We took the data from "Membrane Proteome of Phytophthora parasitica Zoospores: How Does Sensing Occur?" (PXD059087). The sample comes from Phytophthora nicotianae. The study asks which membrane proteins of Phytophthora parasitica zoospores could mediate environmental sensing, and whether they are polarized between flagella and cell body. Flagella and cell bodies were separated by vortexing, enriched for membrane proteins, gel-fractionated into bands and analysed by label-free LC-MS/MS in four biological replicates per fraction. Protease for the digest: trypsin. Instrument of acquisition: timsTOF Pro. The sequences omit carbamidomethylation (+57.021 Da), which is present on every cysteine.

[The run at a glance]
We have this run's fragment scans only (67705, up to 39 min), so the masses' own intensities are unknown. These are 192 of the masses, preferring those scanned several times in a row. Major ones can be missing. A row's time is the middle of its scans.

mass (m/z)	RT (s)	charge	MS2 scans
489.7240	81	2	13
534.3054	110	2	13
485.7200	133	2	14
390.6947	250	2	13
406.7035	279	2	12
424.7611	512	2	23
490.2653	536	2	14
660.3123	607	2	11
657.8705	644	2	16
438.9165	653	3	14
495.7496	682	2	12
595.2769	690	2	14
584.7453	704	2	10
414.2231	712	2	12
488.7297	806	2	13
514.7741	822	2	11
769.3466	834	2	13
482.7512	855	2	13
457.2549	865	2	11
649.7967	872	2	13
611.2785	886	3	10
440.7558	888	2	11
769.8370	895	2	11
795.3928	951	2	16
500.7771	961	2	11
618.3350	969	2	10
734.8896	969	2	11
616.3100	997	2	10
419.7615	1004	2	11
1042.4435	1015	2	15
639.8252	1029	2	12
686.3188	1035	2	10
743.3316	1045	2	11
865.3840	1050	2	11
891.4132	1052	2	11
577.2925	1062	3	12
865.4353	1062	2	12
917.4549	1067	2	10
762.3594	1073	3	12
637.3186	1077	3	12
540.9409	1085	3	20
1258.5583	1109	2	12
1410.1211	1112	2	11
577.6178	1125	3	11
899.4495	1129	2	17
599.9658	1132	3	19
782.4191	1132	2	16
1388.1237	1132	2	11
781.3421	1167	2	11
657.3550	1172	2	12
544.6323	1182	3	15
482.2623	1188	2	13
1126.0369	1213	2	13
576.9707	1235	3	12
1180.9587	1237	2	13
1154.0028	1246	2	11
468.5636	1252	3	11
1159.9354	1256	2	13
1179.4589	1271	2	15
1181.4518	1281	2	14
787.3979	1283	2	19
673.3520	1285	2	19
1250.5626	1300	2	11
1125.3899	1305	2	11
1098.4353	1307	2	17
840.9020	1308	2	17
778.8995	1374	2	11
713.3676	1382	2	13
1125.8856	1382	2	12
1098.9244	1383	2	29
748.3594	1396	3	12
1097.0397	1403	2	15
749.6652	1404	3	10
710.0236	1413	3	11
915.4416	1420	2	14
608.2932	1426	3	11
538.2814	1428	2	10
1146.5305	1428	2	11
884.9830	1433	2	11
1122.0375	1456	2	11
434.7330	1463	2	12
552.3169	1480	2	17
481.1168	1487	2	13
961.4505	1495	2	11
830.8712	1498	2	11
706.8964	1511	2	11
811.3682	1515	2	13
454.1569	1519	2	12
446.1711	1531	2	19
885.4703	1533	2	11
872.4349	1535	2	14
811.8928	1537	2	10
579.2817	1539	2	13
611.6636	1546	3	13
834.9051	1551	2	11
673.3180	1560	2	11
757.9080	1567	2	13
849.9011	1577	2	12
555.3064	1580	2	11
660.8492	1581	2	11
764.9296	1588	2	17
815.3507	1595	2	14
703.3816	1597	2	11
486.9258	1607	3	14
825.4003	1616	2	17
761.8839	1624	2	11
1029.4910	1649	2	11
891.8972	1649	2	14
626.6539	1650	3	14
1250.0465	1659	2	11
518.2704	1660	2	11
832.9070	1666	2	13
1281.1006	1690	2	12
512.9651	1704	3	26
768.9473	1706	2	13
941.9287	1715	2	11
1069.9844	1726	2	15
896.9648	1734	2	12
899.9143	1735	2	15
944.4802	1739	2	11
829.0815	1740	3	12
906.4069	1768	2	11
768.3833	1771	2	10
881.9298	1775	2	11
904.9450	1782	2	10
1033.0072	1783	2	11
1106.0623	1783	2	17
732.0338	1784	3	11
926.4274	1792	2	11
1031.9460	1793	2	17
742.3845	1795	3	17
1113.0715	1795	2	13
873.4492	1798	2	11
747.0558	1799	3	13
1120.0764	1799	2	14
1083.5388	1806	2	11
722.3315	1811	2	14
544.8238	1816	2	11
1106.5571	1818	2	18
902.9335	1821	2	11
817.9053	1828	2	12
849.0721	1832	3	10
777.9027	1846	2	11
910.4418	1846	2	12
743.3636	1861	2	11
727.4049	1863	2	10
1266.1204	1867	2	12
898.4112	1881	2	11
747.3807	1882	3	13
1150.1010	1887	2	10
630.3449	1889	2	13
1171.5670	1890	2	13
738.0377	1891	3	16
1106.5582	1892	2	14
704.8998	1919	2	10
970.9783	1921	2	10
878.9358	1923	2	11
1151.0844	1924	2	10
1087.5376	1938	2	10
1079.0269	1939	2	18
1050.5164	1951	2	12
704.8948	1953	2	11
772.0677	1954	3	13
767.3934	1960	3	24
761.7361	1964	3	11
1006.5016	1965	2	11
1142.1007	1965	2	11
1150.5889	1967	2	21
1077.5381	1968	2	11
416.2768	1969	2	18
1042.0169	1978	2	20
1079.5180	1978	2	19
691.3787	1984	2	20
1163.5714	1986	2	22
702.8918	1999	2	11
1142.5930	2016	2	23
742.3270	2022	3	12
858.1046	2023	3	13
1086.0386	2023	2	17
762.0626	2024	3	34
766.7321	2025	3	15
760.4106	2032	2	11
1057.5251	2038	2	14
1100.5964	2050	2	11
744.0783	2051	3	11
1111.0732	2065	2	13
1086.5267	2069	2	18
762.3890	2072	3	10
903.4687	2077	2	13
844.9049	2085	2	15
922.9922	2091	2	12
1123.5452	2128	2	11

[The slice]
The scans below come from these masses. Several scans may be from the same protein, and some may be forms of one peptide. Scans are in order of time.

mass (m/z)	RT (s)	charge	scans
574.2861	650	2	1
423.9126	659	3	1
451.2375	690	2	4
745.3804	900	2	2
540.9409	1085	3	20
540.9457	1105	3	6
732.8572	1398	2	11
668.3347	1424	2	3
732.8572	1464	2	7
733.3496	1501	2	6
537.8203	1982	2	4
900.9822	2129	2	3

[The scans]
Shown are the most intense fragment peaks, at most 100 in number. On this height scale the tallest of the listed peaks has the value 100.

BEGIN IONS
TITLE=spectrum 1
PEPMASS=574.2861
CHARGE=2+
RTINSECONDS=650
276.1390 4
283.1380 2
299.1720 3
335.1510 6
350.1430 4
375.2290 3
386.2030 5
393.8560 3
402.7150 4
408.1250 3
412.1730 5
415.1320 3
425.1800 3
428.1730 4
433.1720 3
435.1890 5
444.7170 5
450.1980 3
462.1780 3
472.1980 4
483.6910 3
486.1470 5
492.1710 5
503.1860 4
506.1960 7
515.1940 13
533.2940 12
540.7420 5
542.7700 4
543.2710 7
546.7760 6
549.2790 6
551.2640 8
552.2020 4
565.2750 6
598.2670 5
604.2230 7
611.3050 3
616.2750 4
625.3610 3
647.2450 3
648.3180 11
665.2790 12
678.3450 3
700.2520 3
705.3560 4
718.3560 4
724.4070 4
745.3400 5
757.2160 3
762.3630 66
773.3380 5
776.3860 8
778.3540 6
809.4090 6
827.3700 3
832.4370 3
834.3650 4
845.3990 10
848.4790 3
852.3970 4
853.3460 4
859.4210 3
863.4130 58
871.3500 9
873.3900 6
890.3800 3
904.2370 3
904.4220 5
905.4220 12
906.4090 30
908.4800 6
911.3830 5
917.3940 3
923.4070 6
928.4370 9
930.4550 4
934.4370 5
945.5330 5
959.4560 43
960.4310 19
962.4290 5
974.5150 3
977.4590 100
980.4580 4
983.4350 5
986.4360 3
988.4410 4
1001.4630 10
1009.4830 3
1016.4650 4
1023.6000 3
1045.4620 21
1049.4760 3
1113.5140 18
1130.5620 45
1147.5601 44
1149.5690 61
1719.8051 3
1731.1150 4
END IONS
Putative peptide: GLNTNDSADLK (very strong)
Protein: Calcium-transporting ATPase (AM587_10007130, A0A0W8DZR8)
Fragment annotation: 375.2290 [y3] | 386.2030 [b4] | 533.2940 [y5] | 565.2750 [precursor-18^2] | 648.3180 [y6] | 745.3400 [y7-17] | 762.3630 [y7] | 773.3380 [b8] | 845.3990 [y8-18] | 863.4130 [y8] | 871.3500 [b9-17] | 959.4560 [y9-18] | 960.4310 [y9-17] | 977.4590 [y9] | 983.4350 [b10-18] | 1001.4630 [b10] | 1147.5601 [precursor]

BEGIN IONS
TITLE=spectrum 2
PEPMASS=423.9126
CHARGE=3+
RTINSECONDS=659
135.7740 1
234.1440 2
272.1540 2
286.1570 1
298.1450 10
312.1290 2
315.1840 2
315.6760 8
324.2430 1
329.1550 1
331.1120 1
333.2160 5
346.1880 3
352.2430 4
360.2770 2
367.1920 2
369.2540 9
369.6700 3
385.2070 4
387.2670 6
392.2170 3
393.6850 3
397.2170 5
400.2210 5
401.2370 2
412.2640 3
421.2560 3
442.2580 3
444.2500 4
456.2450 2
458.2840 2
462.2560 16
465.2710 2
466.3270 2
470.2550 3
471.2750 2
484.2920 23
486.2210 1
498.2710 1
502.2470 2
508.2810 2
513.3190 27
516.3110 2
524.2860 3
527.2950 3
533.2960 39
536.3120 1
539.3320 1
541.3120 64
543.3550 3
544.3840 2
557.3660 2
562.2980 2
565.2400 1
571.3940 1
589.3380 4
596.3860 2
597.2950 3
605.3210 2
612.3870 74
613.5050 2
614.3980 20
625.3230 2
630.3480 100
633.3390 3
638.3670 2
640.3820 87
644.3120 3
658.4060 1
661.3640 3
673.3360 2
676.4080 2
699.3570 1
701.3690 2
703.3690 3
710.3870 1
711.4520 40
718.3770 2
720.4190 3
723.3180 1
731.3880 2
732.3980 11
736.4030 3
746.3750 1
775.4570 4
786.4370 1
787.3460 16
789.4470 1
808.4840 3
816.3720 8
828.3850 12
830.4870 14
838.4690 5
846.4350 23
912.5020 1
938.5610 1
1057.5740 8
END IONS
Putative peptide: VIRN[+0.9840]GVPAEVSK (very strong)
Protein: Calcium-transporting ATPase (AM587_10007130, A0A0W8DZR8)
Fragment annotation: 234.1440 [y2] | 315.6760 [y6^2] | 333.2160 [y3] | 369.2540 [b3] | 385.2070 [y8-17^2] | 444.2500 [y4-18] | 462.2560 [y4] | 484.2920 [b4] | 513.3190 [a5] | 524.2860 [b5-17] | 533.2960 [y5] | 541.3120 [b5] | 562.2980 [b11^2] | 612.3870 [a6] | 630.3480 [y6] | 640.3820 [b6] | 786.4370 [y8] | 1057.5740 [y10]

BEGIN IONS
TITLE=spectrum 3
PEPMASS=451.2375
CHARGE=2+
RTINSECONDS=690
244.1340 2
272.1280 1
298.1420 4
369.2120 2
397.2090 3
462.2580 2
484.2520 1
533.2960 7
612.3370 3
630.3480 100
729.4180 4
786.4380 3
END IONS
Against scan 2, this peptide measures about 368.26 Da lighter. Recurring here: scan 2's y4, y5, y6 and y8. Moved by the same mass: scan 2's b6 to 272.1280 (b3 here).
Putative peptide: N[+0.9840]GVPAEVSK (very strong)
Protein: Calcium-transporting ATPase (AM587_10007130, A0A0W8DZR8)
Fragment annotation: 272.1280 [b3] | 298.1420 [int PAE] | 397.2090 [int VPAE] | 462.2580 [y4] | 533.2960 [y5] | 612.3370 [y6-18] | 630.3480 [y6] | 729.4180 [y7] | 786.4380 [y8]

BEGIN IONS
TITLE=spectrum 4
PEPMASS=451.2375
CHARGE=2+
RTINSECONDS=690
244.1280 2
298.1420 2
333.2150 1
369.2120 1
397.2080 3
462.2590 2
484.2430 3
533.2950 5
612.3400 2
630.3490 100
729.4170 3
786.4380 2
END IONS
The same precursor as scan 3 and at about the same time. Recurring here: scan 3's y4, y5, y6, y7 and y8.
Putative peptide: N[+0.9840]GVPAEVSK (very strong)
Protein: Calcium-transporting ATPase (AM587_10007130, A0A0W8DZR8)
Fragment annotation: 244.1280 [a3] | 298.1420 [int PAE] | 333.2150 [y3] | 397.2080 [int VPAE] | 462.2590 [y4] | 484.2430 [int PAEVS] | 533.2950 [y5] | 612.3400 [y6-18] | 630.3490 [y6] | 729.4170 [y7] | 786.4380 [y8]

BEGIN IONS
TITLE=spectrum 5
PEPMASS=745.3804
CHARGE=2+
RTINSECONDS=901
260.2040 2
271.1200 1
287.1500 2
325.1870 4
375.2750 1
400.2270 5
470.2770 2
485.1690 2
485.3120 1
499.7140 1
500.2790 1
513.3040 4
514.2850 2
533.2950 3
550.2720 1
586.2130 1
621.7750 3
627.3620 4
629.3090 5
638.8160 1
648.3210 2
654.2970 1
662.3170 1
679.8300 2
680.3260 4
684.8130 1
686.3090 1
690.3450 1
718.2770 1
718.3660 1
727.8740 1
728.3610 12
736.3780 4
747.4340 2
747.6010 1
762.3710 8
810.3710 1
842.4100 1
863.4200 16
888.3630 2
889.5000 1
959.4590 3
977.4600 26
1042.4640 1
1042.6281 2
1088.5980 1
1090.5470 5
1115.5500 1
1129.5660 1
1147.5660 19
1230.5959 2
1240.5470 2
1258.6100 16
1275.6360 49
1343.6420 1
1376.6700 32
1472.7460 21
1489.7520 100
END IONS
Against scan 1, the neutral mass is about 342.19 Da heavier. The peaks in common include that scan's y5, y6, y7, y8 and y9. Moved by the same mass: scan 1's b8 to 1115.5500 (b11 here), b10 to 1343.6420 (b13 here).
Putative peptide: ITQGLNTNDSADLK (very strong)
Protein: Calcium-transporting ATPase (AM587_10007130, A0A0W8DZR8)
Fragment annotation: 325.1870 [b3-18] | 400.2270 [b4] | 485.3120 [a5] | 513.3040 [b5] | 533.2950 [y5] | 627.3620 [b6] | 629.3090 [y12-18^2] | 648.3210 [y6] | 679.8300 [y13-18^2] | 680.3260 [y13-17^2] | 736.3780 [precursor-18^2] | 762.3710 [y7] | 863.4200 [y8] | 959.4590 [y9-18] | 977.4600 [y9] | 1090.5470 [y10] | 1115.5500 [b11] | 1129.5660 [y11-18] | 1147.5660 [y11] | 1258.6100 [y12-17] | 1275.6360 [y12] | 1343.6420 [b13] | 1376.6700 [y13] | 1489.7520 [precursor]

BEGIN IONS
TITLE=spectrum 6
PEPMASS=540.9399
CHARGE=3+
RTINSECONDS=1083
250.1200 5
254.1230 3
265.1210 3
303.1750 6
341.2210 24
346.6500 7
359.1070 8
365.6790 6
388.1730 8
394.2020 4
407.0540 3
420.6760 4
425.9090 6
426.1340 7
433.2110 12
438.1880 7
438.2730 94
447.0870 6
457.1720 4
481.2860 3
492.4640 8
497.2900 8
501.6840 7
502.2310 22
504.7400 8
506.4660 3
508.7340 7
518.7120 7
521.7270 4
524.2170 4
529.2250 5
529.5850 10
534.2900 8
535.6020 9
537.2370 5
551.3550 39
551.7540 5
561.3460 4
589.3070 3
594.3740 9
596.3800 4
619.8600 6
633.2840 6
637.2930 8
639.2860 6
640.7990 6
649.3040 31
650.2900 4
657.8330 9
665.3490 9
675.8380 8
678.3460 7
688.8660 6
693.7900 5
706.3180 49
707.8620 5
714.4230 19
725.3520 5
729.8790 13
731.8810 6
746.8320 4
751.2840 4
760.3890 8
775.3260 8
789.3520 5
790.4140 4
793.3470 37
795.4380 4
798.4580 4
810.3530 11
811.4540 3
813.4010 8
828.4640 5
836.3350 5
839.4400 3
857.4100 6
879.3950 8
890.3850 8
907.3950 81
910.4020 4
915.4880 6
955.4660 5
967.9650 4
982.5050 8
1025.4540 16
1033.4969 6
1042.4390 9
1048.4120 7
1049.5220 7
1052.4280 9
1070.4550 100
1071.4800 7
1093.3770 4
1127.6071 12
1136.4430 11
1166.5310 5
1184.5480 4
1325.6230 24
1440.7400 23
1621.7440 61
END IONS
Putative peptide: REDTFGSNYIPPPK (very strong)
Protein: Calcium-transporting ATPase (AM587_10007130, A0A0W8DZR8)
Fragment annotation: 341.2210 [y3] | 388.1730 [b7-18^2] | 438.2730 [y4] | 502.2310 [b4] | 551.3550 [y5] | 640.7990 [b11^2] | 649.3040 [b5] | 706.3180 [b6] | 714.4230 [y6] | 775.3260 [b7-18] | 793.3470 [b7] | 828.4640 [y7] | 879.3950 [a8] | 907.3950 [b8] | 915.4880 [y8] | 1052.4280 [b9-18] | 1070.4550 [b9] | 1166.5310 [b10-17]

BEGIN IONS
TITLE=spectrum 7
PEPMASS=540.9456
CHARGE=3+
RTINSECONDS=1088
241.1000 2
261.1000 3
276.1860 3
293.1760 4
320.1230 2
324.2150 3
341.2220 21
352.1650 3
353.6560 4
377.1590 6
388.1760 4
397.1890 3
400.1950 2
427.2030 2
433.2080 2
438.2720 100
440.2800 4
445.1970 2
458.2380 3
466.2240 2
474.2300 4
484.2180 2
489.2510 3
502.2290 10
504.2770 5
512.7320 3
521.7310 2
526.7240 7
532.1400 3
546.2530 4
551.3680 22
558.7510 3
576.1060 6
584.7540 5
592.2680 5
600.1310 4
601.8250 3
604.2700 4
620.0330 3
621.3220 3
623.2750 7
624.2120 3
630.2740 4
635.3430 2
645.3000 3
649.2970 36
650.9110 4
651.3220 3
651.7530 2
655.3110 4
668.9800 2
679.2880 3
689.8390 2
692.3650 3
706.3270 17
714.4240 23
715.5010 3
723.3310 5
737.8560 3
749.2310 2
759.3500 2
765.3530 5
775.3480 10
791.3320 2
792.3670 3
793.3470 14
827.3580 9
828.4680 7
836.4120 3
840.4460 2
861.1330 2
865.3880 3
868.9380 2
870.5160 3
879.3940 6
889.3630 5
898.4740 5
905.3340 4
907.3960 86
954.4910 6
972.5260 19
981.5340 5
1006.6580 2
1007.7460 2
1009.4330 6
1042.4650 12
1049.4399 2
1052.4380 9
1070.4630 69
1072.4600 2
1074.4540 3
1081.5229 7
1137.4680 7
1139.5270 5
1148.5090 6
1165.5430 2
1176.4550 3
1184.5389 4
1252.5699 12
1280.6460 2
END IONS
Same precursor as scan 6 and at about the same time. Recurring here: that scan's b7, b8, b9, y3, y4, y5, y6 and y7.
Putative peptide: REDTFGSNYIPPPK (strong)
Protein: Calcium-transporting ATPase (AM587_10007130, A0A0W8DZR8)
Fragment annotation: 276.1860 [y5^2] | 341.2220 [y3] | 353.6560 [b6^2] | 388.1760 [b7-18^2] | 438.2720 [y4] | 445.1970 [b8-18^2] | 484.2180 [b4-18] | 502.2290 [b4] | 526.7240 [b9-18^2] | 551.3680 [y5] | 592.2680 [b10^2] | 601.8250 [y11-18^2] | 649.2970 [b5] | 706.3270 [b6] | 714.4240 [y6] | 737.8560 [b13^2] | 765.3530 [a7] | 775.3480 [b7-18] | 793.3470 [b7] | 828.4680 [y7] | 898.4740 [y8-17] | 907.3960 [b8] | 954.4910 [y9-18] | 972.5260 [y9] | 1042.4650 [a9] | 1052.4380 [b9-18] | 1070.4630 [b9] | 1165.5430 [b10-18]

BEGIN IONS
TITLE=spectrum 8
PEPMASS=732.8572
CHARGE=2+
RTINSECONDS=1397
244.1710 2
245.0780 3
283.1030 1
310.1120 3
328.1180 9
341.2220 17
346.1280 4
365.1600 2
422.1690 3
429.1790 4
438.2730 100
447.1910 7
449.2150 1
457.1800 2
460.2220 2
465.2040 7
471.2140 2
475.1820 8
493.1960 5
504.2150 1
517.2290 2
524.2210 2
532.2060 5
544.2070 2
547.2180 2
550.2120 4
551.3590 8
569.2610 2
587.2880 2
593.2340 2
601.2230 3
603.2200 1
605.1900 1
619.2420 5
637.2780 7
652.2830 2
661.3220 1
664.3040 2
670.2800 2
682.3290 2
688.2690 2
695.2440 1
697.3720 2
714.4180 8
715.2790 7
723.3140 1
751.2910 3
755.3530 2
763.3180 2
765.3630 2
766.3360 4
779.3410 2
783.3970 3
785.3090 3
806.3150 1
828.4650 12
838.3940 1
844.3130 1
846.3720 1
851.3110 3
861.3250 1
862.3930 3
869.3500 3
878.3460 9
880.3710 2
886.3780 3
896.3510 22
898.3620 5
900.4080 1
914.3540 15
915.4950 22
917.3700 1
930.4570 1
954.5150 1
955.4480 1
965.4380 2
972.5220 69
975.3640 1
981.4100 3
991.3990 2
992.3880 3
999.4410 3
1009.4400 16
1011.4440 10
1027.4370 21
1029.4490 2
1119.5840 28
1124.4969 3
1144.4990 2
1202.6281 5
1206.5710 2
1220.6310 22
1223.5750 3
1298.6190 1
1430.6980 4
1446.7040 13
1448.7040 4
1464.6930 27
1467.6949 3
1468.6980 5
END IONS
Relative to scan 6, the neutral mass is about 156.10 Da lighter. The peaks in common include scan 6's y3, y4, y5, y6, y7 and y8. Moved by the same mass: scan 6's b4 to 346.1280 (b3 here), b5 to 493.1960 (b4 here), b6 to 550.2120 (b5 here), b8 to 751.2910 (b7 here), b9 to 914.3540 (b8 here).
Putative peptide: EDTFGSNYIPPPK (very strong)
Protein: Calcium-transporting ATPase (AM587_10007130, A0A0W8DZR8)
Fragment annotation: 245.0780 [b2] | 328.1180 [b3-18] | 341.2220 [y3] | 346.1280 [b3] | 422.1690 [int GSNY] | 438.2730 [y4] | 475.1820 [b4-18] | 493.1960 [b4] | 532.2060 [b5-18] | 550.2120 [b5] | 551.3590 [y5] | 619.2420 [b6-18] | 714.4180 [y6] | 751.2910 [b7] | 828.4650 [y7] | 896.3510 [b8-18] | 914.3540 [b8] | 915.4950 [y8] | 954.5150 [y9-18] | 972.5220 [y9] | 999.4410 [a9] | 1009.4400 [b9-18] | 1027.4370 [b9] | 1119.5840 [y10] | 1124.4969 [b10] | 1202.6281 [y11-18] | 1220.6310 [y11]

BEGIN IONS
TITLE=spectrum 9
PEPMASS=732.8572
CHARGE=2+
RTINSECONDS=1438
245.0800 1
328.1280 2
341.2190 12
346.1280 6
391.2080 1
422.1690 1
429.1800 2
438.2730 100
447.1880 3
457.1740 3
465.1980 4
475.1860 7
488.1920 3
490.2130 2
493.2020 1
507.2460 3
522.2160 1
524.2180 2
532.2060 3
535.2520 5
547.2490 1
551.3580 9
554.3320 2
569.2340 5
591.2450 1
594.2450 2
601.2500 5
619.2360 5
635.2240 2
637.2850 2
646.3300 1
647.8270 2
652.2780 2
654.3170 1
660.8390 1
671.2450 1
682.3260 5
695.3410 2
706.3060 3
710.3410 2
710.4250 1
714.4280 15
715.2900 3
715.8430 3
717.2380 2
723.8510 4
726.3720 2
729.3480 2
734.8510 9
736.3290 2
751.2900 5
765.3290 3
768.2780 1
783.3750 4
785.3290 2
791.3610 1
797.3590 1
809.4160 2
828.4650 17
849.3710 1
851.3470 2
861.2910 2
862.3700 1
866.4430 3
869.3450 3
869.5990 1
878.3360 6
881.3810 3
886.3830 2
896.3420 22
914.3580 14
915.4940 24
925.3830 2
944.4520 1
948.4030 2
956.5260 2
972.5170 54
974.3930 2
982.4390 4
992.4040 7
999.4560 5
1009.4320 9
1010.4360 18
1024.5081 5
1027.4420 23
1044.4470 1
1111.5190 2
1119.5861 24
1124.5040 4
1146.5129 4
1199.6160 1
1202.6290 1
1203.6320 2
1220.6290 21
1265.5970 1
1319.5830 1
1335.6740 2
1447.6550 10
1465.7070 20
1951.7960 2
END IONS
Same precursor as scan 8. Shared peaks include scan 8's y4, y5, y6, y7, y8, y9, y10 and y11.
Putative peptide: EDTFGSNYIPPPK (very strong)
Protein: Calcium-transporting ATPase (AM587_10007130, A0A0W8DZR8)
Fragment annotation: 245.0800 [b2] | 341.2190 [y3] | 346.1280 [b3] | 422.1690 [int GSNY] | 438.2730 [y4] | 465.1980 [a4] | 475.1860 [b4-18] | 493.2020 [b4] | 532.2060 [b5-18] | 551.3580 [y5] | 619.2360 [b6-18] | 714.4280 [y6] | 723.8510 [precursor-18^2] | 751.2900 [b7] | 828.4650 [y7] | 896.3420 [b8-18] | 914.3580 [b8] | 915.4940 [y8] | 972.5170 [y9] | 1009.4320 [b9-18] | 1027.4420 [b9] | 1119.5861 [y10] | 1124.5040 [b10] | 1202.6290 [y11-18] | 1203.6320 [y11-17] | 1220.6290 [y11] | 1335.6740 [y12]

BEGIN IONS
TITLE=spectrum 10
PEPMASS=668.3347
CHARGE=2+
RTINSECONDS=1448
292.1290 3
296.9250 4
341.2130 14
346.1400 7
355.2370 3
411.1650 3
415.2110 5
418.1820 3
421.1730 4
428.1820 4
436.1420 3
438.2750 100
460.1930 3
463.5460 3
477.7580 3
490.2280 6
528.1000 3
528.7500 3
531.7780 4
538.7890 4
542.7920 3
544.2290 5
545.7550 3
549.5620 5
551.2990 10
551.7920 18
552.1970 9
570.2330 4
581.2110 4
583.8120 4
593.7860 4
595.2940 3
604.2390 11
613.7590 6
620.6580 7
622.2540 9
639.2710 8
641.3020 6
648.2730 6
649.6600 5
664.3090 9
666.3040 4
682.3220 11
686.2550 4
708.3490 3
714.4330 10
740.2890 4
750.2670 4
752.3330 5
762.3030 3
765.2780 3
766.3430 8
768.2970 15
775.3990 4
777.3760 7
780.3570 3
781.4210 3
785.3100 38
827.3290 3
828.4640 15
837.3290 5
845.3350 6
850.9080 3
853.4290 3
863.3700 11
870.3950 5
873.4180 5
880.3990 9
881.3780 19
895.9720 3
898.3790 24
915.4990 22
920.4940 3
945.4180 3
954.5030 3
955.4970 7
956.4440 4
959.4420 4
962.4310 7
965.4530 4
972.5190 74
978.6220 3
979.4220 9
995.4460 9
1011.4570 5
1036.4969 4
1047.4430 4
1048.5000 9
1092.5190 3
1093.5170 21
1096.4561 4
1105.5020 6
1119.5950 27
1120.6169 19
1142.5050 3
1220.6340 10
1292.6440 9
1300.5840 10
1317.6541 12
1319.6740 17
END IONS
Against scan 8, the neutral mass is about 129.05 Da lighter. Shared peaks include scan 8's y3, y4, y7, y8, y9, y10 and y11. Moved by the same mass: that scan's b5 to 421.1730 (b4 here), b7 to 622.2540 (b6 here), b8 to 785.3100 (b7 here), b9 to 898.3790 (b8 here), b10 to 995.4460 (b9 here).
Putative peptide: DTFGSNYIPPPK (very strong)
Protein: Calcium-transporting ATPase (AM587_10007130, A0A0W8DZR8)
Fragment annotation: 292.1290 [int FGS] | 341.2130 [y3] | 346.1400 [b3-18] | 421.1730 [b4] | 438.2750 [y4] | 477.7580 [y9-18^2] | 551.2990 [y10-18^2] | 551.7920 [y10-17^2] | 604.2390 [b6-18] | 622.2540 [b6] | 768.2970 [b7-17] | 785.3100 [b7] | 828.4640 [y7] | 880.3990 [b8-18] | 881.3780 [b8-17] | 898.3790 [b8] | 915.4990 [y8] | 954.5030 [y9-18] | 955.4970 [y9-17] | 972.5190 [y9] | 995.4460 [b9] | 1092.5190 [b10] | 1119.5950 [y10] | 1220.6340 [y11]

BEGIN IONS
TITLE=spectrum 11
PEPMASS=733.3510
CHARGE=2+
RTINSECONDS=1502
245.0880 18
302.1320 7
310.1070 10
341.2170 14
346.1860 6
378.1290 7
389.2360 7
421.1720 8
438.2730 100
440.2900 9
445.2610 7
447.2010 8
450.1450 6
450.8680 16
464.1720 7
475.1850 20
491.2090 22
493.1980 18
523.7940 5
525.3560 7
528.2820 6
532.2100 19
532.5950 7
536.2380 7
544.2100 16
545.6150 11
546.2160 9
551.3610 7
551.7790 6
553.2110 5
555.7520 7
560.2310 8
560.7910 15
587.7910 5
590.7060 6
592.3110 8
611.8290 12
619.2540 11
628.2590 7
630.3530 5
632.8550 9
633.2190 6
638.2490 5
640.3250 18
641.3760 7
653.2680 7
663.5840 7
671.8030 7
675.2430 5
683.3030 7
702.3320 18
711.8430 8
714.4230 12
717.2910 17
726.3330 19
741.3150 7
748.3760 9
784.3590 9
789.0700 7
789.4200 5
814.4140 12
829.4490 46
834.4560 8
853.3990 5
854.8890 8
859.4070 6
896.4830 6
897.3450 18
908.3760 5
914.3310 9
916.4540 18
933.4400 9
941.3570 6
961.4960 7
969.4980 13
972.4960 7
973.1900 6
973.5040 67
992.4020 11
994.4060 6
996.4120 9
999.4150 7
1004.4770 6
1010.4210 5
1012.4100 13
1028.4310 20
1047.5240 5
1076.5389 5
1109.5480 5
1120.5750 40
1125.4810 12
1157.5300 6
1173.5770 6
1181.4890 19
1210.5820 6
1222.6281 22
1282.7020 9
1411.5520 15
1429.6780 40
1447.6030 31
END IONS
Compared with scan 8, this peptide measures about 0.99 Da heavier. Shared peaks include that scan's b4, y3, y4, y5 and y6. Moved by the same mass: that scan's b9 to 1028.4310, b10 to 1125.4810, y7 to 829.4490, y9 to 973.5040, y10 to 1120.5750.
Putative peptide: EDTFGSN[+0.9840]YIPPPK (very strong)
Protein: Calcium-transporting ATPase (AM587_10007130, A0A0W8DZR8)
Fragment annotation: 341.2170 [y3] | 421.1720 [int DTFG] | 438.2730 [y4] | 475.1850 [b4-18] | 493.1980 [b4] | 532.2100 [b5-18] | 551.3610 [y5] | 551.7790 [y10-18^2] | 560.7910 [y10^2] | 714.4230 [y6] | 829.4490 [y7] | 897.3450 [b8-18] | 973.5040 [y9] | 1010.4210 [b9-18] | 1028.4310 [b9] | 1120.5750 [y10] | 1125.4810 [b10]

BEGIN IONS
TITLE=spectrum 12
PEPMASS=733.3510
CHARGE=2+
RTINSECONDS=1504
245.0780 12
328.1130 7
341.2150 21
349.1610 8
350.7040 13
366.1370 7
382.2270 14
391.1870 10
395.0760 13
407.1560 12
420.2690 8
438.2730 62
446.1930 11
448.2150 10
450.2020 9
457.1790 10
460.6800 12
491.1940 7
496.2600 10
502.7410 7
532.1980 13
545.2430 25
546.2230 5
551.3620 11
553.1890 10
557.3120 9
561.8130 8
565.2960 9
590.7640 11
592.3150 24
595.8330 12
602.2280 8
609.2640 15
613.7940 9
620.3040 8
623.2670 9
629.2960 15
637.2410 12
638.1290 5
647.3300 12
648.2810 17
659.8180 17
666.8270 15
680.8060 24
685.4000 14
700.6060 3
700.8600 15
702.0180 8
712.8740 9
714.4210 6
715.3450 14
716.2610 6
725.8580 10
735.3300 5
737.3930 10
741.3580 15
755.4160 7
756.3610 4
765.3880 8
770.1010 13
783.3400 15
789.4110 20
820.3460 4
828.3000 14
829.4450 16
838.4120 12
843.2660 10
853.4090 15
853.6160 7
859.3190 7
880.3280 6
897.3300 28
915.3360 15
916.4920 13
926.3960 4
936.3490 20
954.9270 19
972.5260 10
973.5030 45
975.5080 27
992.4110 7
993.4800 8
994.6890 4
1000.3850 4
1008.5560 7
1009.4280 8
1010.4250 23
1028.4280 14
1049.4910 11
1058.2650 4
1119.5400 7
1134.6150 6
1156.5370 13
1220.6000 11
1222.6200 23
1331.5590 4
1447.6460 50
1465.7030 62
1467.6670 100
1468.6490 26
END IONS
The same precursor as scan 11 and at about the same time. Recurring here: scan 11's b9, y3, y4, y5, y6, y7 and y9.
Putative peptide: EDTFGSN[+0.9840]YIPPPK (very strong)
Protein: Calcium-transporting ATPase (AM587_10007130, A0A0W8DZR8)
Fragment annotation: 245.0780 [b2] | 328.1130 [b3-18] | 341.2150 [y3] | 407.1560 [int FGSN[+0.9840]] | 438.2730 [y4] | 532.1980 [b5-18] | 551.3620 [y5] | 637.2410 [b6] | 659.8180 [y12-18^2] | 714.4210 [y6] | 829.4450 [y7] | 897.3300 [b8-18] | 915.3360 [b8] | 916.4920 [y8] | 973.5030 [y9] | 1010.4250 [b9-18] | 1028.4280 [b9]

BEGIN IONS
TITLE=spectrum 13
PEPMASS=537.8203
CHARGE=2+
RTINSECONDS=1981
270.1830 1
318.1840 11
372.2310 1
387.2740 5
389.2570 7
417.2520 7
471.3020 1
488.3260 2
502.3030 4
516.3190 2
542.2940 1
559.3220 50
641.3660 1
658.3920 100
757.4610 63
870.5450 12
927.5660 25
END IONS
Putative peptide: FGLVVGDIVR (very strong)
Protein: Calcium-transporting ATPase (AM587_10007130, A0A0W8DZR8)
Fragment annotation: 270.1830 [int GLV] | 318.1840 [b3] | 387.2740 [y3] | 389.2570 [a4] | 417.2520 [b4] | 488.3260 [a5] | 502.3030 [y4] | 516.3190 [b5] | 542.2940 [y5-17] | 559.3220 [y5] | 641.3660 [y6-17] | 658.3920 [y6] | 757.4610 [y7] | 870.5450 [y8] | 927.5660 [y9]

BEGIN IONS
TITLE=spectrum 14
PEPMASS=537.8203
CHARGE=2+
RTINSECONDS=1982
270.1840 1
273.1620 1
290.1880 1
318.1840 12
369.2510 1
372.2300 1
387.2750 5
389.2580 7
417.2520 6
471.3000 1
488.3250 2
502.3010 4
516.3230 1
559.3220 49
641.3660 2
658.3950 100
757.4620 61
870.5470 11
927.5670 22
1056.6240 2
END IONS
Same precursor as scan 13 and at about the same time. Shared peaks include scan 13's b5, y3, y4, y5, y6, y7, y8 and y9.
Putative peptide: FGLVVGDIVR (very strong)
Protein: Calcium-transporting ATPase (AM587_10007130, A0A0W8DZR8)
Fragment annotation: 270.1840 [int GLV] | 290.1880 [a3] | 318.1840 [b3] | 369.2510 [int GLVV] | 387.2750 [y3] | 389.2580 [a4] | 417.2520 [b4] | 488.3250 [a5] | 502.3010 [y4] | 516.3230 [b5] | 559.3220 [y5] | 641.3660 [y6-17] | 658.3950 [y6] | 757.4620 [y7] | 870.5470 [y8] | 927.5670 [y9]

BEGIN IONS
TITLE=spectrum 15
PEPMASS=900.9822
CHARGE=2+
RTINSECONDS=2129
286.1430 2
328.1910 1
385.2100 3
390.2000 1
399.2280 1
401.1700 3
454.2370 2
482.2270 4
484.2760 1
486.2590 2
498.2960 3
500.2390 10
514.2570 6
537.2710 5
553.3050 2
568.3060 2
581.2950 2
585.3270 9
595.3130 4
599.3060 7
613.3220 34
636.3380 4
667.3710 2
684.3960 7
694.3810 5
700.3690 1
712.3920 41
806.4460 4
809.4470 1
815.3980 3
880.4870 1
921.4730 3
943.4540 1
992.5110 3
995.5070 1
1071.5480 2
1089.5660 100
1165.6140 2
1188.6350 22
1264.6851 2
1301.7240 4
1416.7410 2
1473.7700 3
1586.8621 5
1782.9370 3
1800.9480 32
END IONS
Putative peptide: VDLGDIVPADGIVFDQK (very strong)
Protein: Calcium-transporting ATPase (AM587_10007130, A0A0W8DZR8)
Fragment annotation: 286.1430 [int DLG] | 328.1910 [b3] | 385.2100 [b4] | 390.2000 [y3] | 399.2280 [int LGDI] | 401.1700 [int DLGD] | 482.2270 [b5-18] | 500.2390 [b5] | 537.2710 [y4] | 553.3050 [int PADGIV] | 585.3270 [a6] | 595.3130 [b6-18] | 613.3220 [b6] | 636.3380 [y5] | 684.3960 [a7] | 694.3810 [b7-18] | 700.3690 [y13-17^2] | 712.3920 [b7] | 806.4460 [y7] | 809.4470 [b8] | 880.4870 [b9] | 921.4730 [y8] | 992.5110 [y9] | 995.5070 [b10] | 1071.5480 [y10-18] | 1089.5660 [y10] | 1165.6140 [b12] | 1188.6350 [y11] | 1264.6851 [b13] | 1301.7240 [y12] | 1416.7410 [y13] | 1473.7700 [y14] | 1586.8621 [y15] | 1800.9480 [precursor]

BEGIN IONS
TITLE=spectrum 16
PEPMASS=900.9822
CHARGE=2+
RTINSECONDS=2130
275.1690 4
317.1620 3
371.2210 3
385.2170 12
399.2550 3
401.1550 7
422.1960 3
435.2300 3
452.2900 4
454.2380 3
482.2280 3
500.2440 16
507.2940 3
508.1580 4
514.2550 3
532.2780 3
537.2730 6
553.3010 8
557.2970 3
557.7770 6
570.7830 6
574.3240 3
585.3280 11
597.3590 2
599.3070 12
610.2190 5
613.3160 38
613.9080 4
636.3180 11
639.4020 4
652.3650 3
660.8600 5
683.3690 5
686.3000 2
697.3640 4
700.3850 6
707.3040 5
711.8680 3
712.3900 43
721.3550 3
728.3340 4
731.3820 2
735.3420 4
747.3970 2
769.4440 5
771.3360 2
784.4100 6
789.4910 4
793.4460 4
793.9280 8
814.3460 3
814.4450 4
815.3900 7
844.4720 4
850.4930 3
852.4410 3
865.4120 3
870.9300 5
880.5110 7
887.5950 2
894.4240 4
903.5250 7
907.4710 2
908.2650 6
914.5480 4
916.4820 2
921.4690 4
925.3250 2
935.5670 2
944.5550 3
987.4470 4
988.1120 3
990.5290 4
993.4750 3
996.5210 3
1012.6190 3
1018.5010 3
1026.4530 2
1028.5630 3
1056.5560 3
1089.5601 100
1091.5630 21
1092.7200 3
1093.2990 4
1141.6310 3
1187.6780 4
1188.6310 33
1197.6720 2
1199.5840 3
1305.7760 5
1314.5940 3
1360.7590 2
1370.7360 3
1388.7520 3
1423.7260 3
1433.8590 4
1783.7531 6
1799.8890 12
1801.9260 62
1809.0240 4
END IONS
Same precursor as scan 15 and at about the same time. The peaks in common include that scan's b5, b6, b7, y4, y8, y10 and y11.
Putative peptide: VDLGDIVPADGIVFDQK (strong)
Protein: Calcium-transporting ATPase (AM587_10007130, A0A0W8DZR8)
Fragment annotation: 275.1690 [y2] | 482.2280 [b5-18] | 500.2440 [b5] | 537.2730 [y4] | 553.3010 [int PADGIV] | 585.3280 [a6] | 613.3160 [b6] | 712.3900 [b7] | 793.9280 [y15^2] | 921.4690 [y8] | 1089.5601 [y10] | 1188.6310 [y11]

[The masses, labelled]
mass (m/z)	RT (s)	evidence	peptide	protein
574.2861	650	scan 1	GLNTNDSADLK	Calcium-transporting ATPase (A0A0W8DZR8)
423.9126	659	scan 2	VIRN[+0.9840]GVPAEVSK	Calcium-transporting ATPase (A0A0W8DZR8)
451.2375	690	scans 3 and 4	N[+0.9840]GVPAEVSK	Calcium-transporting ATPase (A0A0W8DZR8)
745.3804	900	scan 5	ITQGLNTNDSADLK	Calcium-transporting ATPase (A0A0W8DZR8)
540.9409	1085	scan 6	REDTFGSNYIPPPK	Calcium-transporting ATPase (A0A0W8DZR8)
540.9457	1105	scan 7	REDTFGSNYIPPPK	Calcium-transporting ATPase (A0A0W8DZR8)
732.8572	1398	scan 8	EDTFGSNYIPPPK	Calcium-transporting ATPase (A0A0W8DZR8)
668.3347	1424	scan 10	DTFGSNYIPPPK	Calcium-transporting ATPase (A0A0W8DZR8)
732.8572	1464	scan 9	EDTFGSNYIPPPK	Calcium-transporting ATPase (A0A0W8DZR8)
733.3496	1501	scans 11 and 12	EDTFGSN[+0.9840]YIPPPK	Calcium-transporting ATPase (A0A0W8DZR8)
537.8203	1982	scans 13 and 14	FGLVVGDIVR	Calcium-transporting ATPase (A0A0W8DZR8)
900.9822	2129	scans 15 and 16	VDLGDIVPADGIVFDQK	Calcium-transporting ATPase (A0A0W8DZR8)

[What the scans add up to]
- Scans 1, 2, 3, 4, 5, 6, 7, 8, 9, 10, 11, 12, 13, 14, 15 and 16: 9 peptides of Calcium-transporting ATPase (AM587_10007130, A0A0W8DZR8). These scans cover residues 51-64, 66-79 and 163-201 of its 1048 residues.